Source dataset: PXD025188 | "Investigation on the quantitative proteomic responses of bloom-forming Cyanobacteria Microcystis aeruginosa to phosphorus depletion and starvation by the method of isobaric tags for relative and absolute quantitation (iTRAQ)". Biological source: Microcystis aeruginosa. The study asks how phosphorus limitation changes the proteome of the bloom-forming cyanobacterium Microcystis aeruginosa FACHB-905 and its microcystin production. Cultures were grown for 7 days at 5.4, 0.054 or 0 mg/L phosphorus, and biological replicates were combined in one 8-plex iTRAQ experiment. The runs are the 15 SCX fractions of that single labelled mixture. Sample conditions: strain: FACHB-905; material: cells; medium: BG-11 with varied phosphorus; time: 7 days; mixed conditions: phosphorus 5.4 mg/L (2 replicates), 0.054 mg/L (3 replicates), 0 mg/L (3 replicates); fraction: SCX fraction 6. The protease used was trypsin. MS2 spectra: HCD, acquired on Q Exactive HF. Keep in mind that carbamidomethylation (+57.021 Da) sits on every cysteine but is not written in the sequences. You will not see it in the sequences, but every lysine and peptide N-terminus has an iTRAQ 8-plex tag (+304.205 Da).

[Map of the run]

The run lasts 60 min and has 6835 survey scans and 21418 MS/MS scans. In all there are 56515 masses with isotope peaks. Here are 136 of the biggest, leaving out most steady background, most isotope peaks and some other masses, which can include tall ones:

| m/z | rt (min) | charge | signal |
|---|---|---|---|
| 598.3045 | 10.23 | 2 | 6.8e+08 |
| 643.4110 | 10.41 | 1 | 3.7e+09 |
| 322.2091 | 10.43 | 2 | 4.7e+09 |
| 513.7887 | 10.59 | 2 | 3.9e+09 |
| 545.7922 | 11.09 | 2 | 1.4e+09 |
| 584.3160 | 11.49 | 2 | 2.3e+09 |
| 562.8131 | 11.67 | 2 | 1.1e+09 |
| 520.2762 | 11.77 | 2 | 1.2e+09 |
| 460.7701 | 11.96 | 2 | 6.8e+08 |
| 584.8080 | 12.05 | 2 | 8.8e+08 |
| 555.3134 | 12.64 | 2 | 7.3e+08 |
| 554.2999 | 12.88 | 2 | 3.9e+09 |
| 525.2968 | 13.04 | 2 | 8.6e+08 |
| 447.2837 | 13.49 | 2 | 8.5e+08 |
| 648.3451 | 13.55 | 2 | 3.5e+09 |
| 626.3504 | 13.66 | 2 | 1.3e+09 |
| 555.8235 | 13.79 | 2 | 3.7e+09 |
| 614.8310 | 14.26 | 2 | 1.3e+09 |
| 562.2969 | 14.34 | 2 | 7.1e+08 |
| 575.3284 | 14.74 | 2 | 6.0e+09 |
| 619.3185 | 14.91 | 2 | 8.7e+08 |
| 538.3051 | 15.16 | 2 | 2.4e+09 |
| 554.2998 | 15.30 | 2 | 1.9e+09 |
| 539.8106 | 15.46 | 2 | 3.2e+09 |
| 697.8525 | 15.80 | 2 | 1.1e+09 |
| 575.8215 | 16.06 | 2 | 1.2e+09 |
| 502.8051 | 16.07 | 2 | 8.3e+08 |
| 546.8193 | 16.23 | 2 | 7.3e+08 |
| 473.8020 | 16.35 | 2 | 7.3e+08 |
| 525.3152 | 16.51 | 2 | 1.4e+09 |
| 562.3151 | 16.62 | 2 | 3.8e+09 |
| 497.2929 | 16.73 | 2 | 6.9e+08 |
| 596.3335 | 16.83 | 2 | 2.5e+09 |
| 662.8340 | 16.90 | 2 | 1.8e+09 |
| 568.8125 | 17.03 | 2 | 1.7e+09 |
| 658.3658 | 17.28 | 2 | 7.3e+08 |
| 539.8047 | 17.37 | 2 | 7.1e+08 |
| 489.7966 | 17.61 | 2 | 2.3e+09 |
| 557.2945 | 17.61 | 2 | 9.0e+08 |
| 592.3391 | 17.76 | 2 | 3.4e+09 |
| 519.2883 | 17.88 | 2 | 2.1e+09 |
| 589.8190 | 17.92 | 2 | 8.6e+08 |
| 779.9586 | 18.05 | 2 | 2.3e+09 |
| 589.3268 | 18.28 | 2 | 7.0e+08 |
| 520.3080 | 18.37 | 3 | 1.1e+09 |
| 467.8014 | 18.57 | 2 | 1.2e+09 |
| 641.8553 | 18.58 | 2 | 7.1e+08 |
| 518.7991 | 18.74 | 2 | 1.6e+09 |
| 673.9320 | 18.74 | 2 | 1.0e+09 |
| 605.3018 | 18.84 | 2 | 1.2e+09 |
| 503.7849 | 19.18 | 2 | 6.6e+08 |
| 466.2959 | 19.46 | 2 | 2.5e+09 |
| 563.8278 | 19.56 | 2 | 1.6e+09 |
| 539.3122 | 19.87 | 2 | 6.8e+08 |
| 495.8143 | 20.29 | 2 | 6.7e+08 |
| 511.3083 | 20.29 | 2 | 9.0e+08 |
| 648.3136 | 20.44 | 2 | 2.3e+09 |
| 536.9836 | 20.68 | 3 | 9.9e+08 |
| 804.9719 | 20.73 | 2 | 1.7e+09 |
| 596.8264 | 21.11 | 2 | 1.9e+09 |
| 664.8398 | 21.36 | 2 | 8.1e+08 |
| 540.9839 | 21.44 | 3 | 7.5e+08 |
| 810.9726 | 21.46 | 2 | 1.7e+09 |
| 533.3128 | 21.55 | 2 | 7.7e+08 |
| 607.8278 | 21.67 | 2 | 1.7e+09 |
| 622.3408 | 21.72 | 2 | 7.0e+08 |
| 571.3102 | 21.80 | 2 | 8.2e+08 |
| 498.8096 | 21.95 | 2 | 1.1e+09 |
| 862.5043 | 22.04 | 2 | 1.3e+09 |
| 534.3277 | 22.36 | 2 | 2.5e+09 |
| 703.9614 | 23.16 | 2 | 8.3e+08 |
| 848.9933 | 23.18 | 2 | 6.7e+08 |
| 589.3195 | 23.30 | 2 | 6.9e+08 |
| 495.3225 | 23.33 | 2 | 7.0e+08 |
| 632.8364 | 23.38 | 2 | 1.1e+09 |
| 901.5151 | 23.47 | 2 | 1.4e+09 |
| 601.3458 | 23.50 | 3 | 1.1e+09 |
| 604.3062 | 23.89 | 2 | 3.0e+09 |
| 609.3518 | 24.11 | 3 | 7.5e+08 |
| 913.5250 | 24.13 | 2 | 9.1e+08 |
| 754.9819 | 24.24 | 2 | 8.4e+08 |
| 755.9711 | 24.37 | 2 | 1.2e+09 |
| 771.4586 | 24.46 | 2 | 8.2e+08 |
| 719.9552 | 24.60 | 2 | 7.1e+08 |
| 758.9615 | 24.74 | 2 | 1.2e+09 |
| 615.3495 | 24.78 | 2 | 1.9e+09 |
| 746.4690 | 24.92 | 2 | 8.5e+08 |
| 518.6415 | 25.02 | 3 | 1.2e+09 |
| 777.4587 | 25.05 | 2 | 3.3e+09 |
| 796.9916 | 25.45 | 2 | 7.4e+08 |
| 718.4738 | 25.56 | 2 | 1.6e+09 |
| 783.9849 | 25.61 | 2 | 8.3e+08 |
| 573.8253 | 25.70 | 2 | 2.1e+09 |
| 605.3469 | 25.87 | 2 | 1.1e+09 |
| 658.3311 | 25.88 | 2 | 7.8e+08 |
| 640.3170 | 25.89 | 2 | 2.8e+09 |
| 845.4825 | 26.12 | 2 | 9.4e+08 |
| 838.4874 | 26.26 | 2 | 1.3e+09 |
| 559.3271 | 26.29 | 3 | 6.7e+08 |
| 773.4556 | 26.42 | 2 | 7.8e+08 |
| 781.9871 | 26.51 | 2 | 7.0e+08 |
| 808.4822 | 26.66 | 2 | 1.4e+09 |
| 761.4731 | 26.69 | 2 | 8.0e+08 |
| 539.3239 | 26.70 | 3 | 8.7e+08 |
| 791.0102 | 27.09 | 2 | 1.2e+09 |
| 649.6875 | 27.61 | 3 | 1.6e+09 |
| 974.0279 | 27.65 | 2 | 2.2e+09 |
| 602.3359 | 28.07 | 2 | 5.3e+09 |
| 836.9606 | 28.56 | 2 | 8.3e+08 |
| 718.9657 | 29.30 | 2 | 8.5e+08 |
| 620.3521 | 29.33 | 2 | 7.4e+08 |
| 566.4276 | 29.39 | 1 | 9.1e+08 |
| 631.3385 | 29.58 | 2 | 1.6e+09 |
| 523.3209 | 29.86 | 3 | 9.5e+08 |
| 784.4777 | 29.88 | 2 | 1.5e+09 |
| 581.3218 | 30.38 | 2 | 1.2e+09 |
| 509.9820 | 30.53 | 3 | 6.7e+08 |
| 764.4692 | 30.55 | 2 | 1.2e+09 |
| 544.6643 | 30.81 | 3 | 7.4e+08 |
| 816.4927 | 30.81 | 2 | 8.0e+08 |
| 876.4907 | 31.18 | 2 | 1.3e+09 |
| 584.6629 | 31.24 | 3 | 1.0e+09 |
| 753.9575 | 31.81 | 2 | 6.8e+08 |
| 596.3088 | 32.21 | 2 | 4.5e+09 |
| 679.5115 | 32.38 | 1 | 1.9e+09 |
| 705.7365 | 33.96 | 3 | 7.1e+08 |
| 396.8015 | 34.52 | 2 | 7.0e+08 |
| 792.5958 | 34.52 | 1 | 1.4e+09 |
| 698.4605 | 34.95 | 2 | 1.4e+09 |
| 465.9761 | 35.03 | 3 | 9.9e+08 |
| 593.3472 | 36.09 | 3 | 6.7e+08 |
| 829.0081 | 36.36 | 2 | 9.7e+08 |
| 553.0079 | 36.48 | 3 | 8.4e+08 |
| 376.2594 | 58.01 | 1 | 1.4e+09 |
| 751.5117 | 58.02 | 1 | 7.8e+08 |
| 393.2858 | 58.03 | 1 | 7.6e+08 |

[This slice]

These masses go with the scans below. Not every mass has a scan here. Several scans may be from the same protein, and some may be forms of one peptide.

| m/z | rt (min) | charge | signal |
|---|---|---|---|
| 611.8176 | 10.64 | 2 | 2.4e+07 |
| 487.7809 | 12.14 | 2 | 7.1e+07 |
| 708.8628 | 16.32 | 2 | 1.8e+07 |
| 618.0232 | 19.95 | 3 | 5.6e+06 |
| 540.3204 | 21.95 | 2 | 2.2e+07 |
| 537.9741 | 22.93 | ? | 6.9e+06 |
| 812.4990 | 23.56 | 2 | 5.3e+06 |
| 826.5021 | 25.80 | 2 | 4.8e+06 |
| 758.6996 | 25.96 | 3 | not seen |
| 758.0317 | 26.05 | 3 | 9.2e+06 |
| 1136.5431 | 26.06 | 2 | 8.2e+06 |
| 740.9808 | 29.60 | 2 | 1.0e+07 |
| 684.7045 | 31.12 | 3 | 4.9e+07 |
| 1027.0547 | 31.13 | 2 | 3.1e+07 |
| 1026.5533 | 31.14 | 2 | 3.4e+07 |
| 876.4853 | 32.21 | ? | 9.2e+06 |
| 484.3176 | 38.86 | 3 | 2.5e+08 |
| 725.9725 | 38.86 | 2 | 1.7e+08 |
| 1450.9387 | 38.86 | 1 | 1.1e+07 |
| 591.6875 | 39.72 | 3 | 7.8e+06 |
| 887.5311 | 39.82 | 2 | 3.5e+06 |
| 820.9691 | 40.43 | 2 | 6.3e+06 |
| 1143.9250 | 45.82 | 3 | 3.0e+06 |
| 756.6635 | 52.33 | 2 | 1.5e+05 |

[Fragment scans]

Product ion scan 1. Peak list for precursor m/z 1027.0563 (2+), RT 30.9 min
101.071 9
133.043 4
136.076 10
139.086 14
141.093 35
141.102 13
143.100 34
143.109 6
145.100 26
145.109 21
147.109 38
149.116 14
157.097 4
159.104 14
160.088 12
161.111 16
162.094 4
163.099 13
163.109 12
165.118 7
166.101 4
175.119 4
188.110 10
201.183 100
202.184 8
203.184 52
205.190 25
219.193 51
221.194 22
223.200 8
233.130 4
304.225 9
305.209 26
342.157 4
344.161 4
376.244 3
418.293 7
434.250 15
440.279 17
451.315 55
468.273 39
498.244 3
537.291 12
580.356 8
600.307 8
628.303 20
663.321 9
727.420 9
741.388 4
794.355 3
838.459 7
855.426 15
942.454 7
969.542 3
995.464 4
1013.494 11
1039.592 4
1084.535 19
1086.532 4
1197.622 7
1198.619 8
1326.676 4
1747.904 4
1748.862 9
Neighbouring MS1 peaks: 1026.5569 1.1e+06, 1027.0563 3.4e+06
First choice: YCLNSAALQFEK isolated at M+1 (0.98)
Peak assignments: 101.071 is immonium Q; 133.043 is immonium C(cam); 136.076 is immonium Y; 305.209 is cleaved tag; 440.279 is a1; 451.315 is y1; 468.273 is b1; 580.356 is y2; 600.307 is a2; 628.303 is b2; 727.420 is y3; 741.388 is b3; 838.459 is y4-NH3; 855.426 is b4; 942.454 is b5; 1013.494 is b6; 1039.592 is y6; 1084.535 is b7; 1197.622 is b8; 1198.619 is b8 M+1

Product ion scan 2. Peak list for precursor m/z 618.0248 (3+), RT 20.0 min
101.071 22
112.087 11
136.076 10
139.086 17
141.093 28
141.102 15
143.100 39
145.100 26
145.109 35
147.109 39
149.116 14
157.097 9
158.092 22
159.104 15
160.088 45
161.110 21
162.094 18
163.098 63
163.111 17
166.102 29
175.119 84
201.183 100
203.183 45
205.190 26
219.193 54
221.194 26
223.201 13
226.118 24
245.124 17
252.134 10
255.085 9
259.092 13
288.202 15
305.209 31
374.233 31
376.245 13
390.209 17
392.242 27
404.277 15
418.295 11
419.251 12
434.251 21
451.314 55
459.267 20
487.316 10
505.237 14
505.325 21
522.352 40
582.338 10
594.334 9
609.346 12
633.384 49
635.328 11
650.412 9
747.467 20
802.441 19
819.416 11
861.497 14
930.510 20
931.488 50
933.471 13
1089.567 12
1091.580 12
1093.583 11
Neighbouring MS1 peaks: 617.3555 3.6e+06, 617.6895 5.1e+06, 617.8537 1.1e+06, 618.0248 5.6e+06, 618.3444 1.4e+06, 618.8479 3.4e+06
First choice: SLEVEQNPQAK isolated at M+1 (0.90)
Peak assignments: 101.071 is immonium Q; 305.209 is cleaved tag; 374.233 is y4^2+; 392.242 is b1; 451.314 is y1; 487.316 is b2-H2O; 505.325 is b2; 522.352 is y2; 609.346 is y8^2+; 633.384 is y3-NH3; 650.412 is y3; 747.467 is y4; 861.497 is y5

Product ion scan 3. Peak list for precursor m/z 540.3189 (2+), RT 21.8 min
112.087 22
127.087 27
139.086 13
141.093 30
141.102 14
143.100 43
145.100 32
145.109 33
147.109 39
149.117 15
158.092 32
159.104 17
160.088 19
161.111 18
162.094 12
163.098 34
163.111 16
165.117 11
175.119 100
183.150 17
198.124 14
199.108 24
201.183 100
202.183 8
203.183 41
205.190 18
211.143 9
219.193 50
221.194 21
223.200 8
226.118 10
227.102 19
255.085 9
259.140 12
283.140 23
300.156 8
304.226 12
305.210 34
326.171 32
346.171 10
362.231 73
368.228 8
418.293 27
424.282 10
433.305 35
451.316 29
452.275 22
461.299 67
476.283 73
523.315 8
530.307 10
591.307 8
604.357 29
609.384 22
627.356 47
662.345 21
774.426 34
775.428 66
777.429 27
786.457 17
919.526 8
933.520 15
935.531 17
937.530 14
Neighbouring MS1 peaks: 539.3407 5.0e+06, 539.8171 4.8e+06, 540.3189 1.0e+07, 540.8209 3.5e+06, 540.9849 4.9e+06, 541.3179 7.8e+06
First choice: IADLSTR (0.95)
Peak assignments: 112.087 is immonium R-NH3; 158.092 is y1-NH3; 175.119 is y1; 259.140 is y2-NH3; 305.210 is cleaved tag; 346.171 is y3-NH3; 418.293 is b1; 476.283 is y4; 591.307 is y5; 604.357 is b3; 662.345 is y6; 786.457 is b5-H2O

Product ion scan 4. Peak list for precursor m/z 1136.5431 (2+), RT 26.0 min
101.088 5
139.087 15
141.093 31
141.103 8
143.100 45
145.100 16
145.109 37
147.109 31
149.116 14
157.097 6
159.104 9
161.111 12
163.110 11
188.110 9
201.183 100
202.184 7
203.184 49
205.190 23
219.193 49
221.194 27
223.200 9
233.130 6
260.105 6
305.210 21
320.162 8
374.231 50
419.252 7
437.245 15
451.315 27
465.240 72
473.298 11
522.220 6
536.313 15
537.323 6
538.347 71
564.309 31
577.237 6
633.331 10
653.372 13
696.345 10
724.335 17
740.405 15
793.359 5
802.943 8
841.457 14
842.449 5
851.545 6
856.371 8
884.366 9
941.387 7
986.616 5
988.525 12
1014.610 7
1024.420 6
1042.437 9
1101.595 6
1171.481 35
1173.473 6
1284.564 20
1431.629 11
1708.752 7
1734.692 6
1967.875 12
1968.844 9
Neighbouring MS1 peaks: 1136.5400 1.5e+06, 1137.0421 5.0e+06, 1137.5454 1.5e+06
First choice: CVCCGTELFTSDSK (0.99)
Peak assignments: 305.210 is cleaved tag; 437.245 is a1; 451.315 is y1; 465.240 is b1; 536.313 is a2; 538.347 is y2; 564.309 is b2; 653.372 is y3; 696.345 is a3; 724.335 is b3; 740.405 is y4; 841.457 is y5; 856.371 is a4; 884.366 is b4; 941.387 is b5; 988.525 is y6; 1024.420 is b6-H2O; 1042.437 is b6; 1101.595 is y7; 1171.481 is b7; 1284.564 is b8; 1431.629 is b9

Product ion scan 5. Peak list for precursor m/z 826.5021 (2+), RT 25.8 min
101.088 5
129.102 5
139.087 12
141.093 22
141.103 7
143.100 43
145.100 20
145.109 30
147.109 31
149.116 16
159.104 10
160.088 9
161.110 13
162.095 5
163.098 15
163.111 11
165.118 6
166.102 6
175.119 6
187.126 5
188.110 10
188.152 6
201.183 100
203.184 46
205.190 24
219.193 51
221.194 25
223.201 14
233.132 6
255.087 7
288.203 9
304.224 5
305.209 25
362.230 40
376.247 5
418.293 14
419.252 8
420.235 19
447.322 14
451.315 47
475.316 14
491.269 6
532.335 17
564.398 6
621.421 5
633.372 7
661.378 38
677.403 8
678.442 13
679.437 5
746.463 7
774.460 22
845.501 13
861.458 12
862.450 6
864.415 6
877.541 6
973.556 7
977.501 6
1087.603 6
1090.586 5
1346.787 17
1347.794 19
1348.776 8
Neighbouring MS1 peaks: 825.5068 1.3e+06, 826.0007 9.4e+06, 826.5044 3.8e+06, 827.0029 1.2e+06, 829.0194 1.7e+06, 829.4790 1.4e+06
First choice: GLGEIAQGGLK isolated at M+1 (0.99)
Peak assignments: 305.209 is cleaved tag; 362.230 is b1; 447.322 is a2; 451.315 is y1; 475.316 is b2; 532.335 is b3; 564.398 is y2; 621.421 is y3; 661.378 is b4; 678.442 is y4; 746.463 is a5; 774.460 is b5; 845.501 is b6; 877.541 is y6; 973.556 is b7; 1087.603 is b9

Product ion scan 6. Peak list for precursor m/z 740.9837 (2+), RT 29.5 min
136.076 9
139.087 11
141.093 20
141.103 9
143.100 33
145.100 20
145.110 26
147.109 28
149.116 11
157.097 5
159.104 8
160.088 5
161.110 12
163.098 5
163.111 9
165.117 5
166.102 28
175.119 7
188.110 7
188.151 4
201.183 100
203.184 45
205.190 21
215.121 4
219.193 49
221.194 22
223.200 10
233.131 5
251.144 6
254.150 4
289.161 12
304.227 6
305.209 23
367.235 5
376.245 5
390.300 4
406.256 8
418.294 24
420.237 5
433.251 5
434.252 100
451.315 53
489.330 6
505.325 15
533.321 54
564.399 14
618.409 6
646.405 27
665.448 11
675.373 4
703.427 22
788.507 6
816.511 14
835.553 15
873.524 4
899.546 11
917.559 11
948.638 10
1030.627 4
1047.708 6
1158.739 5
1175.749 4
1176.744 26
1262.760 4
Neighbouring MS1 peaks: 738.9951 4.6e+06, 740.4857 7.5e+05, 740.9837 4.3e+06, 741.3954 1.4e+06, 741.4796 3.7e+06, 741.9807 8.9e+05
First choice: EVIGLTLK (0.90)
Peak assignments: 305.209 is cleaved tag; 406.256 is a1; 434.252 is b1; 451.315 is y1; 505.325 is a2; 533.321 is b2; 564.399 is y2; 618.409 is a3; 646.405 is b3; 665.448 is y3; 703.427 is b4; 816.511 is b5; 835.553 is y5; 899.546 is b6-H2O; 917.559 is b6; 948.638 is y6; 1047.708 is y7

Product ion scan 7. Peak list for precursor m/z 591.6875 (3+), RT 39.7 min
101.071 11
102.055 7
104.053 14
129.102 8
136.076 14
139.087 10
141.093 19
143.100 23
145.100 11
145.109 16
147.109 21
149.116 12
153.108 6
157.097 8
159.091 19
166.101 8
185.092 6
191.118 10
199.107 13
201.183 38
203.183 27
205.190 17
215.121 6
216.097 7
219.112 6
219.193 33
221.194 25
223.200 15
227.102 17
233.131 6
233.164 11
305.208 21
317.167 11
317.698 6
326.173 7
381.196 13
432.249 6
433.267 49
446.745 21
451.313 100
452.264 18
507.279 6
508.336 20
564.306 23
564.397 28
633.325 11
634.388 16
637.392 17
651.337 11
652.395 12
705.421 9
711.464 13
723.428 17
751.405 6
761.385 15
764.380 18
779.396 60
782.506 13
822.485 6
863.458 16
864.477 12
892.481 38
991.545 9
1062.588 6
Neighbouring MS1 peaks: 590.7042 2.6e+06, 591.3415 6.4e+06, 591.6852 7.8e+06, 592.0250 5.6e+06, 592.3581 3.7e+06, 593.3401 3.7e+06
First choice: QMSQLVAFIK (0.99)
Peak assignments: 101.071 is immonium Q; 104.053 is immonium M; 305.208 is cleaved tag; 433.267 is b1; 451.313 is y1; 564.306 is b2; 564.397 is y2; 633.325 is b3-H2O; 651.337 is b3; 711.464 is y3; 751.405 is a4; 761.385 is b4-H2O; 779.396 is b4; 782.506 is y4; 892.481 is b5; 991.545 is b6; 1062.588 is b7

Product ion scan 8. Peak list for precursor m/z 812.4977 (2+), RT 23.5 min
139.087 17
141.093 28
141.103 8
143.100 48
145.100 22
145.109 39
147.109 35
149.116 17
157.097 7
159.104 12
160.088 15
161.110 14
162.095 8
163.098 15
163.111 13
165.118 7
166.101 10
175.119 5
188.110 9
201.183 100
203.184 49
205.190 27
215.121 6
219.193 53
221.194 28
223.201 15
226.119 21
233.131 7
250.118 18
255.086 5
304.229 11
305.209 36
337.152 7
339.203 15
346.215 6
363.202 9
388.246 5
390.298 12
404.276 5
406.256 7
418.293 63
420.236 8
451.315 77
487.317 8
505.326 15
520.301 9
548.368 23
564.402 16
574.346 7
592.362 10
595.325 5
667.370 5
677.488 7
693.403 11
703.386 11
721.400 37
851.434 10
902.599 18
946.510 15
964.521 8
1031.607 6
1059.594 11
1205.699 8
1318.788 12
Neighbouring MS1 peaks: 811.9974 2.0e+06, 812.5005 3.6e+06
First choice: LSSEPQLIK isolated at M+1 (0.99)
Peak assignments: 305.209 is cleaved tag; 339.203 is int. PQL; 390.298 is a1; 418.293 is b1; 451.315 is y1; 487.317 is b2-H2O; 505.326 is b2; 564.402 is y2; 574.346 is b3-H2O; 592.362 is b3; 677.488 is y3; 693.403 is a4; 703.386 is b4-H2O; 721.400 is b4; 902.599 is y5; 946.510 is b6; 1059.594 is b7; 1205.699 is y8

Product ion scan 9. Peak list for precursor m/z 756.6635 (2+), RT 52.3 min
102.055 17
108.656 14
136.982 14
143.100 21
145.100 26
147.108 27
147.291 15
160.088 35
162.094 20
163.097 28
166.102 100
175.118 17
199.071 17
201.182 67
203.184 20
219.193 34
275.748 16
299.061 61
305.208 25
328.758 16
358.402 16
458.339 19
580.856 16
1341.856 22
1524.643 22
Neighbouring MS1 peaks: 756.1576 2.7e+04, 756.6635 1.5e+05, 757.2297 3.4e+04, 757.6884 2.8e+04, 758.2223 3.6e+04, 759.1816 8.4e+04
First choice: no peptide assigned

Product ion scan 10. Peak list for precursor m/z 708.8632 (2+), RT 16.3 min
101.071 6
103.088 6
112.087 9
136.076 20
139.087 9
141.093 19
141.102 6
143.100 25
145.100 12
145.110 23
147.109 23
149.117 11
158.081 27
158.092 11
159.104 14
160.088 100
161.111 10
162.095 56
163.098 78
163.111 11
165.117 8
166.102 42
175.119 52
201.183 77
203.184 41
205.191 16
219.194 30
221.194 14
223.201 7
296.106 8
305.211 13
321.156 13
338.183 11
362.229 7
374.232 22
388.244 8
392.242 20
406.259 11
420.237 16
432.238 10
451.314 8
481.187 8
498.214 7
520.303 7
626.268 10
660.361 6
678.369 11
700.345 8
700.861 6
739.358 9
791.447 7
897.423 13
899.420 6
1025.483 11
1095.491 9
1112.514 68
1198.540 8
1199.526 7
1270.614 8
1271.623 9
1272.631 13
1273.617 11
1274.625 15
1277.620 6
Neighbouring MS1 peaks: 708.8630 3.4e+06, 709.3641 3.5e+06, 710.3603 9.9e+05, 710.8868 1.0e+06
First choice: SQGTLQCYR (0.99)
Peak assignments: 101.071 is immonium Q; 112.087 is immonium R-NH3; 136.076 is immonium Y; 158.092 is y1-NH3; 175.119 is y1; 305.211 is cleaved tag; 321.156 is y2-NH3; 338.183 is y2; 392.242 is b1; 481.187 is y3-NH3; 498.214 is y3; 520.303 is b2; 626.268 is y4; 660.361 is b4-H2O; 678.369 is b4; 700.345 is precursor-NH3^2+; 739.358 is y5; 791.447 is b5; 897.423 is y7; 1025.483 is y8

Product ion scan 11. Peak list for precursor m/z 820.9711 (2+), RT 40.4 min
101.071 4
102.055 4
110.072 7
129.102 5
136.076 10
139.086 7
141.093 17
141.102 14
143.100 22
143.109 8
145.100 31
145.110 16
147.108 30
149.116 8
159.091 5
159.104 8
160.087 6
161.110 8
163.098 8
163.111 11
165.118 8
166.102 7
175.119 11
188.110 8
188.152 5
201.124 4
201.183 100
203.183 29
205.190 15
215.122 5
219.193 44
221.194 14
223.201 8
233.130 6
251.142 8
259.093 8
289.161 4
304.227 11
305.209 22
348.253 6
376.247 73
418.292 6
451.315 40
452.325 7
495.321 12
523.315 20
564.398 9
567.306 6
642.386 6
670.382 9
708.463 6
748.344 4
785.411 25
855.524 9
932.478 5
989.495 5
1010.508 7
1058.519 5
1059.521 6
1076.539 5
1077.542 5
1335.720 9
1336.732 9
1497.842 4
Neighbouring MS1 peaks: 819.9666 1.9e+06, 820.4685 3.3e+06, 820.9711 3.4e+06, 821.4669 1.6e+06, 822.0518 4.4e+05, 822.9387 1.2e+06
First choice: AFFDFGSLK isolated at M+1 (0.99)
Peak assignments: 305.209 is cleaved tag; 348.253 is a1; 376.247 is b1; 451.315 is y1; 495.321 is a2; 523.315 is b2; 564.398 is y2; 642.386 is a3; 670.382 is b3; 785.411 is b4; 855.524 is y5; 932.478 is b5; 989.495 is b6; 1058.519 is b7-H2O; 1059.521 is b7-H2O M+1; 1076.539 is b7; 1077.542 is b7 M+1

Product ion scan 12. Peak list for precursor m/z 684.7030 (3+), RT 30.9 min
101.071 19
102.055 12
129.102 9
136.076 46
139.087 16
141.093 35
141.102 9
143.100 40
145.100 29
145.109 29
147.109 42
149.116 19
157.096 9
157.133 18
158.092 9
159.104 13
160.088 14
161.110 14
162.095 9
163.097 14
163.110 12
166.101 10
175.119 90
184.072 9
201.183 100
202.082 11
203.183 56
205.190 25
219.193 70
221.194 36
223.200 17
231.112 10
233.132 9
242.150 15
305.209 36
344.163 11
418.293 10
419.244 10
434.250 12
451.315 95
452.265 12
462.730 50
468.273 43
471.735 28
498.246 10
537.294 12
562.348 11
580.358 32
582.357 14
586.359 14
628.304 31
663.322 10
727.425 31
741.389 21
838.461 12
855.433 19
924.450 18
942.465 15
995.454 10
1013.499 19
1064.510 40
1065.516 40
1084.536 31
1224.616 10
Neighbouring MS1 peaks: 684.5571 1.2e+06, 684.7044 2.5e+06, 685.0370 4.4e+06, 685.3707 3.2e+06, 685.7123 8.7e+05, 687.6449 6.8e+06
First choice: YCLNSAALQFEK (0.99)
Peak assignments: 101.071 is immonium Q; 102.055 is immonium E; 136.076 is immonium Y; 305.209 is cleaved tag; 419.244 is y4-H2O^2+; 451.315 is y1; 468.273 is b1; 562.348 is y2-H2O; 580.358 is y2; 628.304 is b2; 727.425 is y3; 741.389 is b3; 838.461 is y4-NH3; 855.433 is b4; 924.450 is b5-H2O; 942.465 is b5; 1013.499 is b6; 1084.536 is b7

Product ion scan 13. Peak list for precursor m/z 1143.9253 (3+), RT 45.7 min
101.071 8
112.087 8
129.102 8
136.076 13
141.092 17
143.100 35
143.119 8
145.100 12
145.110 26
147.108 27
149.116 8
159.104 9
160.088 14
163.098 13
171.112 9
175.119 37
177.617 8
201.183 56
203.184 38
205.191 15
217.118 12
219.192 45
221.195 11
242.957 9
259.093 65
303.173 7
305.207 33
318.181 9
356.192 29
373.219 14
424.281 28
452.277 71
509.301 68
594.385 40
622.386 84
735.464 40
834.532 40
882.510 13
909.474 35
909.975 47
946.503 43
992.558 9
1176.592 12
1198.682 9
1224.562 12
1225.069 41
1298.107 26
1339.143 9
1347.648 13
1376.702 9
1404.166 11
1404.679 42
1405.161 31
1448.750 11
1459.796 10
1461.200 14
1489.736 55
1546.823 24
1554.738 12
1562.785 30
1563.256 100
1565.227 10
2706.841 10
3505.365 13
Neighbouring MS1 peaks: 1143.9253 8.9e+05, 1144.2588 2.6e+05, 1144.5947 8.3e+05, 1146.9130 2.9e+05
First choice: FGIIVFPGSNCDRDVATVTEGIFQQPTR isolated at M+1 (0.90)
Peak assignments: 101.071 is immonium Q; 112.087 is immonium R-NH3; 175.119 is y1; 318.181 is int. GIF; 356.192 is y3-NH3; 373.219 is y3; 424.281 is a1; 452.277 is b1; 509.301 is b2; 594.385 is a3; 622.386 is b3; 735.464 is b4; 834.532 is b5; 909.474 is y16^2+; 909.975 is y16^2+ M+1; 946.503 is y8; 1176.592 is y10; 1224.562 is y22^2+; 1225.069 is y22^2+ M+1; 1298.107 is y23^2+; 1339.143 is y24-NH3^2+; 1347.648 is y24^2+; 1376.702 is y12; 1404.166 is y25^2+; 1404.679 is y25^2+ M+1; 1546.823 is y14

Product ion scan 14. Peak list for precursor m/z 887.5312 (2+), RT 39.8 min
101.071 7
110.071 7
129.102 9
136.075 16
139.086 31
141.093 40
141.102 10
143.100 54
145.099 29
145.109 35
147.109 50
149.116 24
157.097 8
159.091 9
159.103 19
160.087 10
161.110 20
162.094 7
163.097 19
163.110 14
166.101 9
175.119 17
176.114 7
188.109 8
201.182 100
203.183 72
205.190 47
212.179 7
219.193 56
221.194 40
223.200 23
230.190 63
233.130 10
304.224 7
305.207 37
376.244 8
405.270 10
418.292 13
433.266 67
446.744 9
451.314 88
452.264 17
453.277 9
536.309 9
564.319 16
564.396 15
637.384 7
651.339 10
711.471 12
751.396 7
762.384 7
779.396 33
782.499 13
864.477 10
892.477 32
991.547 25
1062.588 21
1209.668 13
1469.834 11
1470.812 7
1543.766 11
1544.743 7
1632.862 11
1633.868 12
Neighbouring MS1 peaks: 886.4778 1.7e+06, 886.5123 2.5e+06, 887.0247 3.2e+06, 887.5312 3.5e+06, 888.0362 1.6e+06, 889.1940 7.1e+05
First choice: QMSQLVAFIK isolated at M+1 (0.99)
Peak assignments: 101.071 is immonium Q; 405.270 is a1; 433.266 is b1; 451.314 is y1; 536.309 is a2; 564.319 is b2; 564.396 is y2; 651.339 is b3; 711.471 is y3; 751.396 is a4; 762.384 is b4-NH3; 779.396 is b4; 782.499 is y4; 892.477 is b5; 991.547 is b6; 1062.588 is b7; 1209.668 is b8

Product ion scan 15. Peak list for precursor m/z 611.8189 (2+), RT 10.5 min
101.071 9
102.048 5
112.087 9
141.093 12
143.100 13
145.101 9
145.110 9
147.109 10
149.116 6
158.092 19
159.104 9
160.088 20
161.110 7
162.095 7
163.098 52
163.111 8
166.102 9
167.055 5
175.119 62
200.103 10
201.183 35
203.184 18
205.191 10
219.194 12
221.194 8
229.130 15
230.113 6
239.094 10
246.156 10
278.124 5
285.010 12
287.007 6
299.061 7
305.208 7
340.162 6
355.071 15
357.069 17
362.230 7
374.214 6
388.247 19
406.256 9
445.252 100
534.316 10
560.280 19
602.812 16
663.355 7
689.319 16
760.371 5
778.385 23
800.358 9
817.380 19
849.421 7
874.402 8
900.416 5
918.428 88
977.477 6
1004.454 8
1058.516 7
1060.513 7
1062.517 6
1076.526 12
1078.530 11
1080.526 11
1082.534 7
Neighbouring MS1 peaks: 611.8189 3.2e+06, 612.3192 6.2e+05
First choice: TQEDAQAR (0.99)
Peak assignments: 101.071 is immonium Q; 112.087 is immonium R-NH3; 158.092 is y1-NH3; 175.119 is y1; 229.130 is y2-NH3; 246.156 is y2; 374.214 is y3; 406.256 is b1; 445.252 is y4; 534.316 is b2; 560.280 is y5; 602.812 is precursor-H2O^2+; 663.355 is b3; 689.319 is y6; 760.371 is b4-H2O; 778.385 is b4; 800.358 is y7-NH3; 817.380 is y7; 849.421 is b5; 977.477 is b6

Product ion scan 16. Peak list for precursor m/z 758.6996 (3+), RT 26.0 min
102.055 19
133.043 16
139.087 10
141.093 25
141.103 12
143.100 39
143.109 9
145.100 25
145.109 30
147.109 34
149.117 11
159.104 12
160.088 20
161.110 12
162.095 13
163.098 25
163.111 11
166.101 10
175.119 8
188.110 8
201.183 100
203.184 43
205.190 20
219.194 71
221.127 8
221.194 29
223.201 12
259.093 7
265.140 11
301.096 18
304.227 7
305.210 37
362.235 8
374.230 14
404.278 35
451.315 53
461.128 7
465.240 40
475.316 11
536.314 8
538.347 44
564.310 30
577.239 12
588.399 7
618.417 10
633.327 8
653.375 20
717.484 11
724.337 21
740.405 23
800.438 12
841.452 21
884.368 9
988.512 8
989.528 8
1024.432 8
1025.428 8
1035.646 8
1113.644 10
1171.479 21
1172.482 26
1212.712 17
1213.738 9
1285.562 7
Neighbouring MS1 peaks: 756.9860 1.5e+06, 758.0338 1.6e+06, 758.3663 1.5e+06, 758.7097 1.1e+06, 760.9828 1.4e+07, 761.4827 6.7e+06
First choice: CVCCGTELFTSDSK isolated at M+2 (0.99)
Peak assignments: 102.055 is immonium E; 133.043 is immonium C(cam); 305.210 is cleaved tag; 451.315 is y1; 465.240 is b1; 536.314 is a2; 538.347 is y2; 564.310 is b2; 653.375 is y3; 724.337 is b3; 740.405 is y4; 841.452 is y5; 884.368 is b4; 988.512 is y6; 1024.432 is b6-H2O; 1025.428 is b6-H2O M+1; 1171.479 is b7; 1172.482 is b7 M+1

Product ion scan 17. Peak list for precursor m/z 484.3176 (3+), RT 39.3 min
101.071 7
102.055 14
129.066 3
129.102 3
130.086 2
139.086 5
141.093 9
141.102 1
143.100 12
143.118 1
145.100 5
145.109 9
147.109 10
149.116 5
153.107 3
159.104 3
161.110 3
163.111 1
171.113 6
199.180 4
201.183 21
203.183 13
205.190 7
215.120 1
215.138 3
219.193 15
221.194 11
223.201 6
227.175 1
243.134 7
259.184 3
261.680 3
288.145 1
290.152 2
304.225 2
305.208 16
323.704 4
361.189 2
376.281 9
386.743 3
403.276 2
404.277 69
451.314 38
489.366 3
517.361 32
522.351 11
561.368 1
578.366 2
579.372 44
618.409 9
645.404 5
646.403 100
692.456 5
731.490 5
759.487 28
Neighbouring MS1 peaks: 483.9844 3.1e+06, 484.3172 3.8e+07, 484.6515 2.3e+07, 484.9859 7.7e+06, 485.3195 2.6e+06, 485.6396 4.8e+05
First choice: VIELLGAK (0.99)
Peak assignments: 101.071 is int. GA-CO; 102.055 is immonium E; 129.066 is int. GA; 143.118 is int. LG-CO; 171.113 is int. LG; 199.180 is int. LL-CO; 215.138 is int. IE-CO; 227.175 is int. LL; 243.134 is int. IE; 261.680 is y2^2+; 305.208 is cleaved tag; 376.281 is a1; 403.276 is y5^2+; 404.277 is b1; 451.314 is y1; 489.366 is a2; 517.361 is b2; 522.351 is y2; 579.372 is y3; 618.409 is a3; 646.403 is b3; 692.456 is y4; 731.490 is a4; 759.487 is b4

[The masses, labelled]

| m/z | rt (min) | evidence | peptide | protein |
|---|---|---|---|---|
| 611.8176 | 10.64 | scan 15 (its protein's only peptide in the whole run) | TQEDAQAR | purC (rests on one peptide) |
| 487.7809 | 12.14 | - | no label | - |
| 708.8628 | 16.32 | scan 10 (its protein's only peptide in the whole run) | SQGTLQCYR | Class I SAM-dependent methyltransferase (B0JGE3) (rests on one peptide) |
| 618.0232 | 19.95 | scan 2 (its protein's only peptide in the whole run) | SLEVEQNPQAK isolated at M+1 | Novel STAND NTPase 3 domain-containing protein (B0JIS0) (rests on one peptide) |
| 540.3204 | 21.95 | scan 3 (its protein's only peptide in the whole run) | IADLSTR | nadC (rests on one peptide) |
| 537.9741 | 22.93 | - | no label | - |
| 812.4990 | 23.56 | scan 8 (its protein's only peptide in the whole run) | LSSEPQLIK isolated at M+1 | TonB C-terminal domain-containing protein (B0JJ53) (rests on one peptide) |
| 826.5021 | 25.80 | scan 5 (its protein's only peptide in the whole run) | GLGEIAQGGLK isolated at M+1 | hypD (rests on one peptide) |
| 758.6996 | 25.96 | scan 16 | CVCCGTELFTSDSK isolated at M+2 | msrB |
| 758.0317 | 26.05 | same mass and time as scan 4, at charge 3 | CVCCGTELFTSDSK | msrB |
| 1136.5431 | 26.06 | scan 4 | CVCCGTELFTSDSK | msrB |
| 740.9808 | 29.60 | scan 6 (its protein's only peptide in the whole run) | EVIGLTLK | Periplasmic polyamine-binding protein (B0JRV2) (rests on one peptide) |
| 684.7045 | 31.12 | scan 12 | YCLNSAALQFEK | msrB |
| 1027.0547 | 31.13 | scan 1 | YCLNSAALQFEK isolated at M+1 | msrB |
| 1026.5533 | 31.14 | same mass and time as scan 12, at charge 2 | YCLNSAALQFEK | msrB |
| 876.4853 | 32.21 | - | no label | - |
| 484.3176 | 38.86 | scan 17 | VIELLGAK | hoxH |
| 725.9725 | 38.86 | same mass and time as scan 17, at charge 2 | VIELLGAK | hoxH |
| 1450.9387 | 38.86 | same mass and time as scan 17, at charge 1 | VIELLGAK | hoxH |
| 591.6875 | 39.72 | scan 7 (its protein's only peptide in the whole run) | QMSQLVAFIK | Two-component response regulator (B0JSA1) (rests on one peptide) |
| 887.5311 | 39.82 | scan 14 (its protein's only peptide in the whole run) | QMSQLVAFIK isolated at M+1 | Two-component response regulator (B0JSA1) (rests on one peptide) |
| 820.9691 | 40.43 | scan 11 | AFFDFGSLK isolated at M+1 | Geranylgeranyl reductase (B0JID7) |
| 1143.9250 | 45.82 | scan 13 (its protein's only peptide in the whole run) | FGIIVFPGSNCDRDVATVTEGIFQQPTR isolated at M+1 | purL (rests on one peptide) |
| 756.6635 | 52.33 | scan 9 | no label | - |

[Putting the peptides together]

- Scans 1, 4, 12 and 16: 2 peptides of Peptide methionine sulfoxide reductase MsrB (msrB, B0JRU5). These scans cover residues 48-61 and 119-130 of its 132 residues.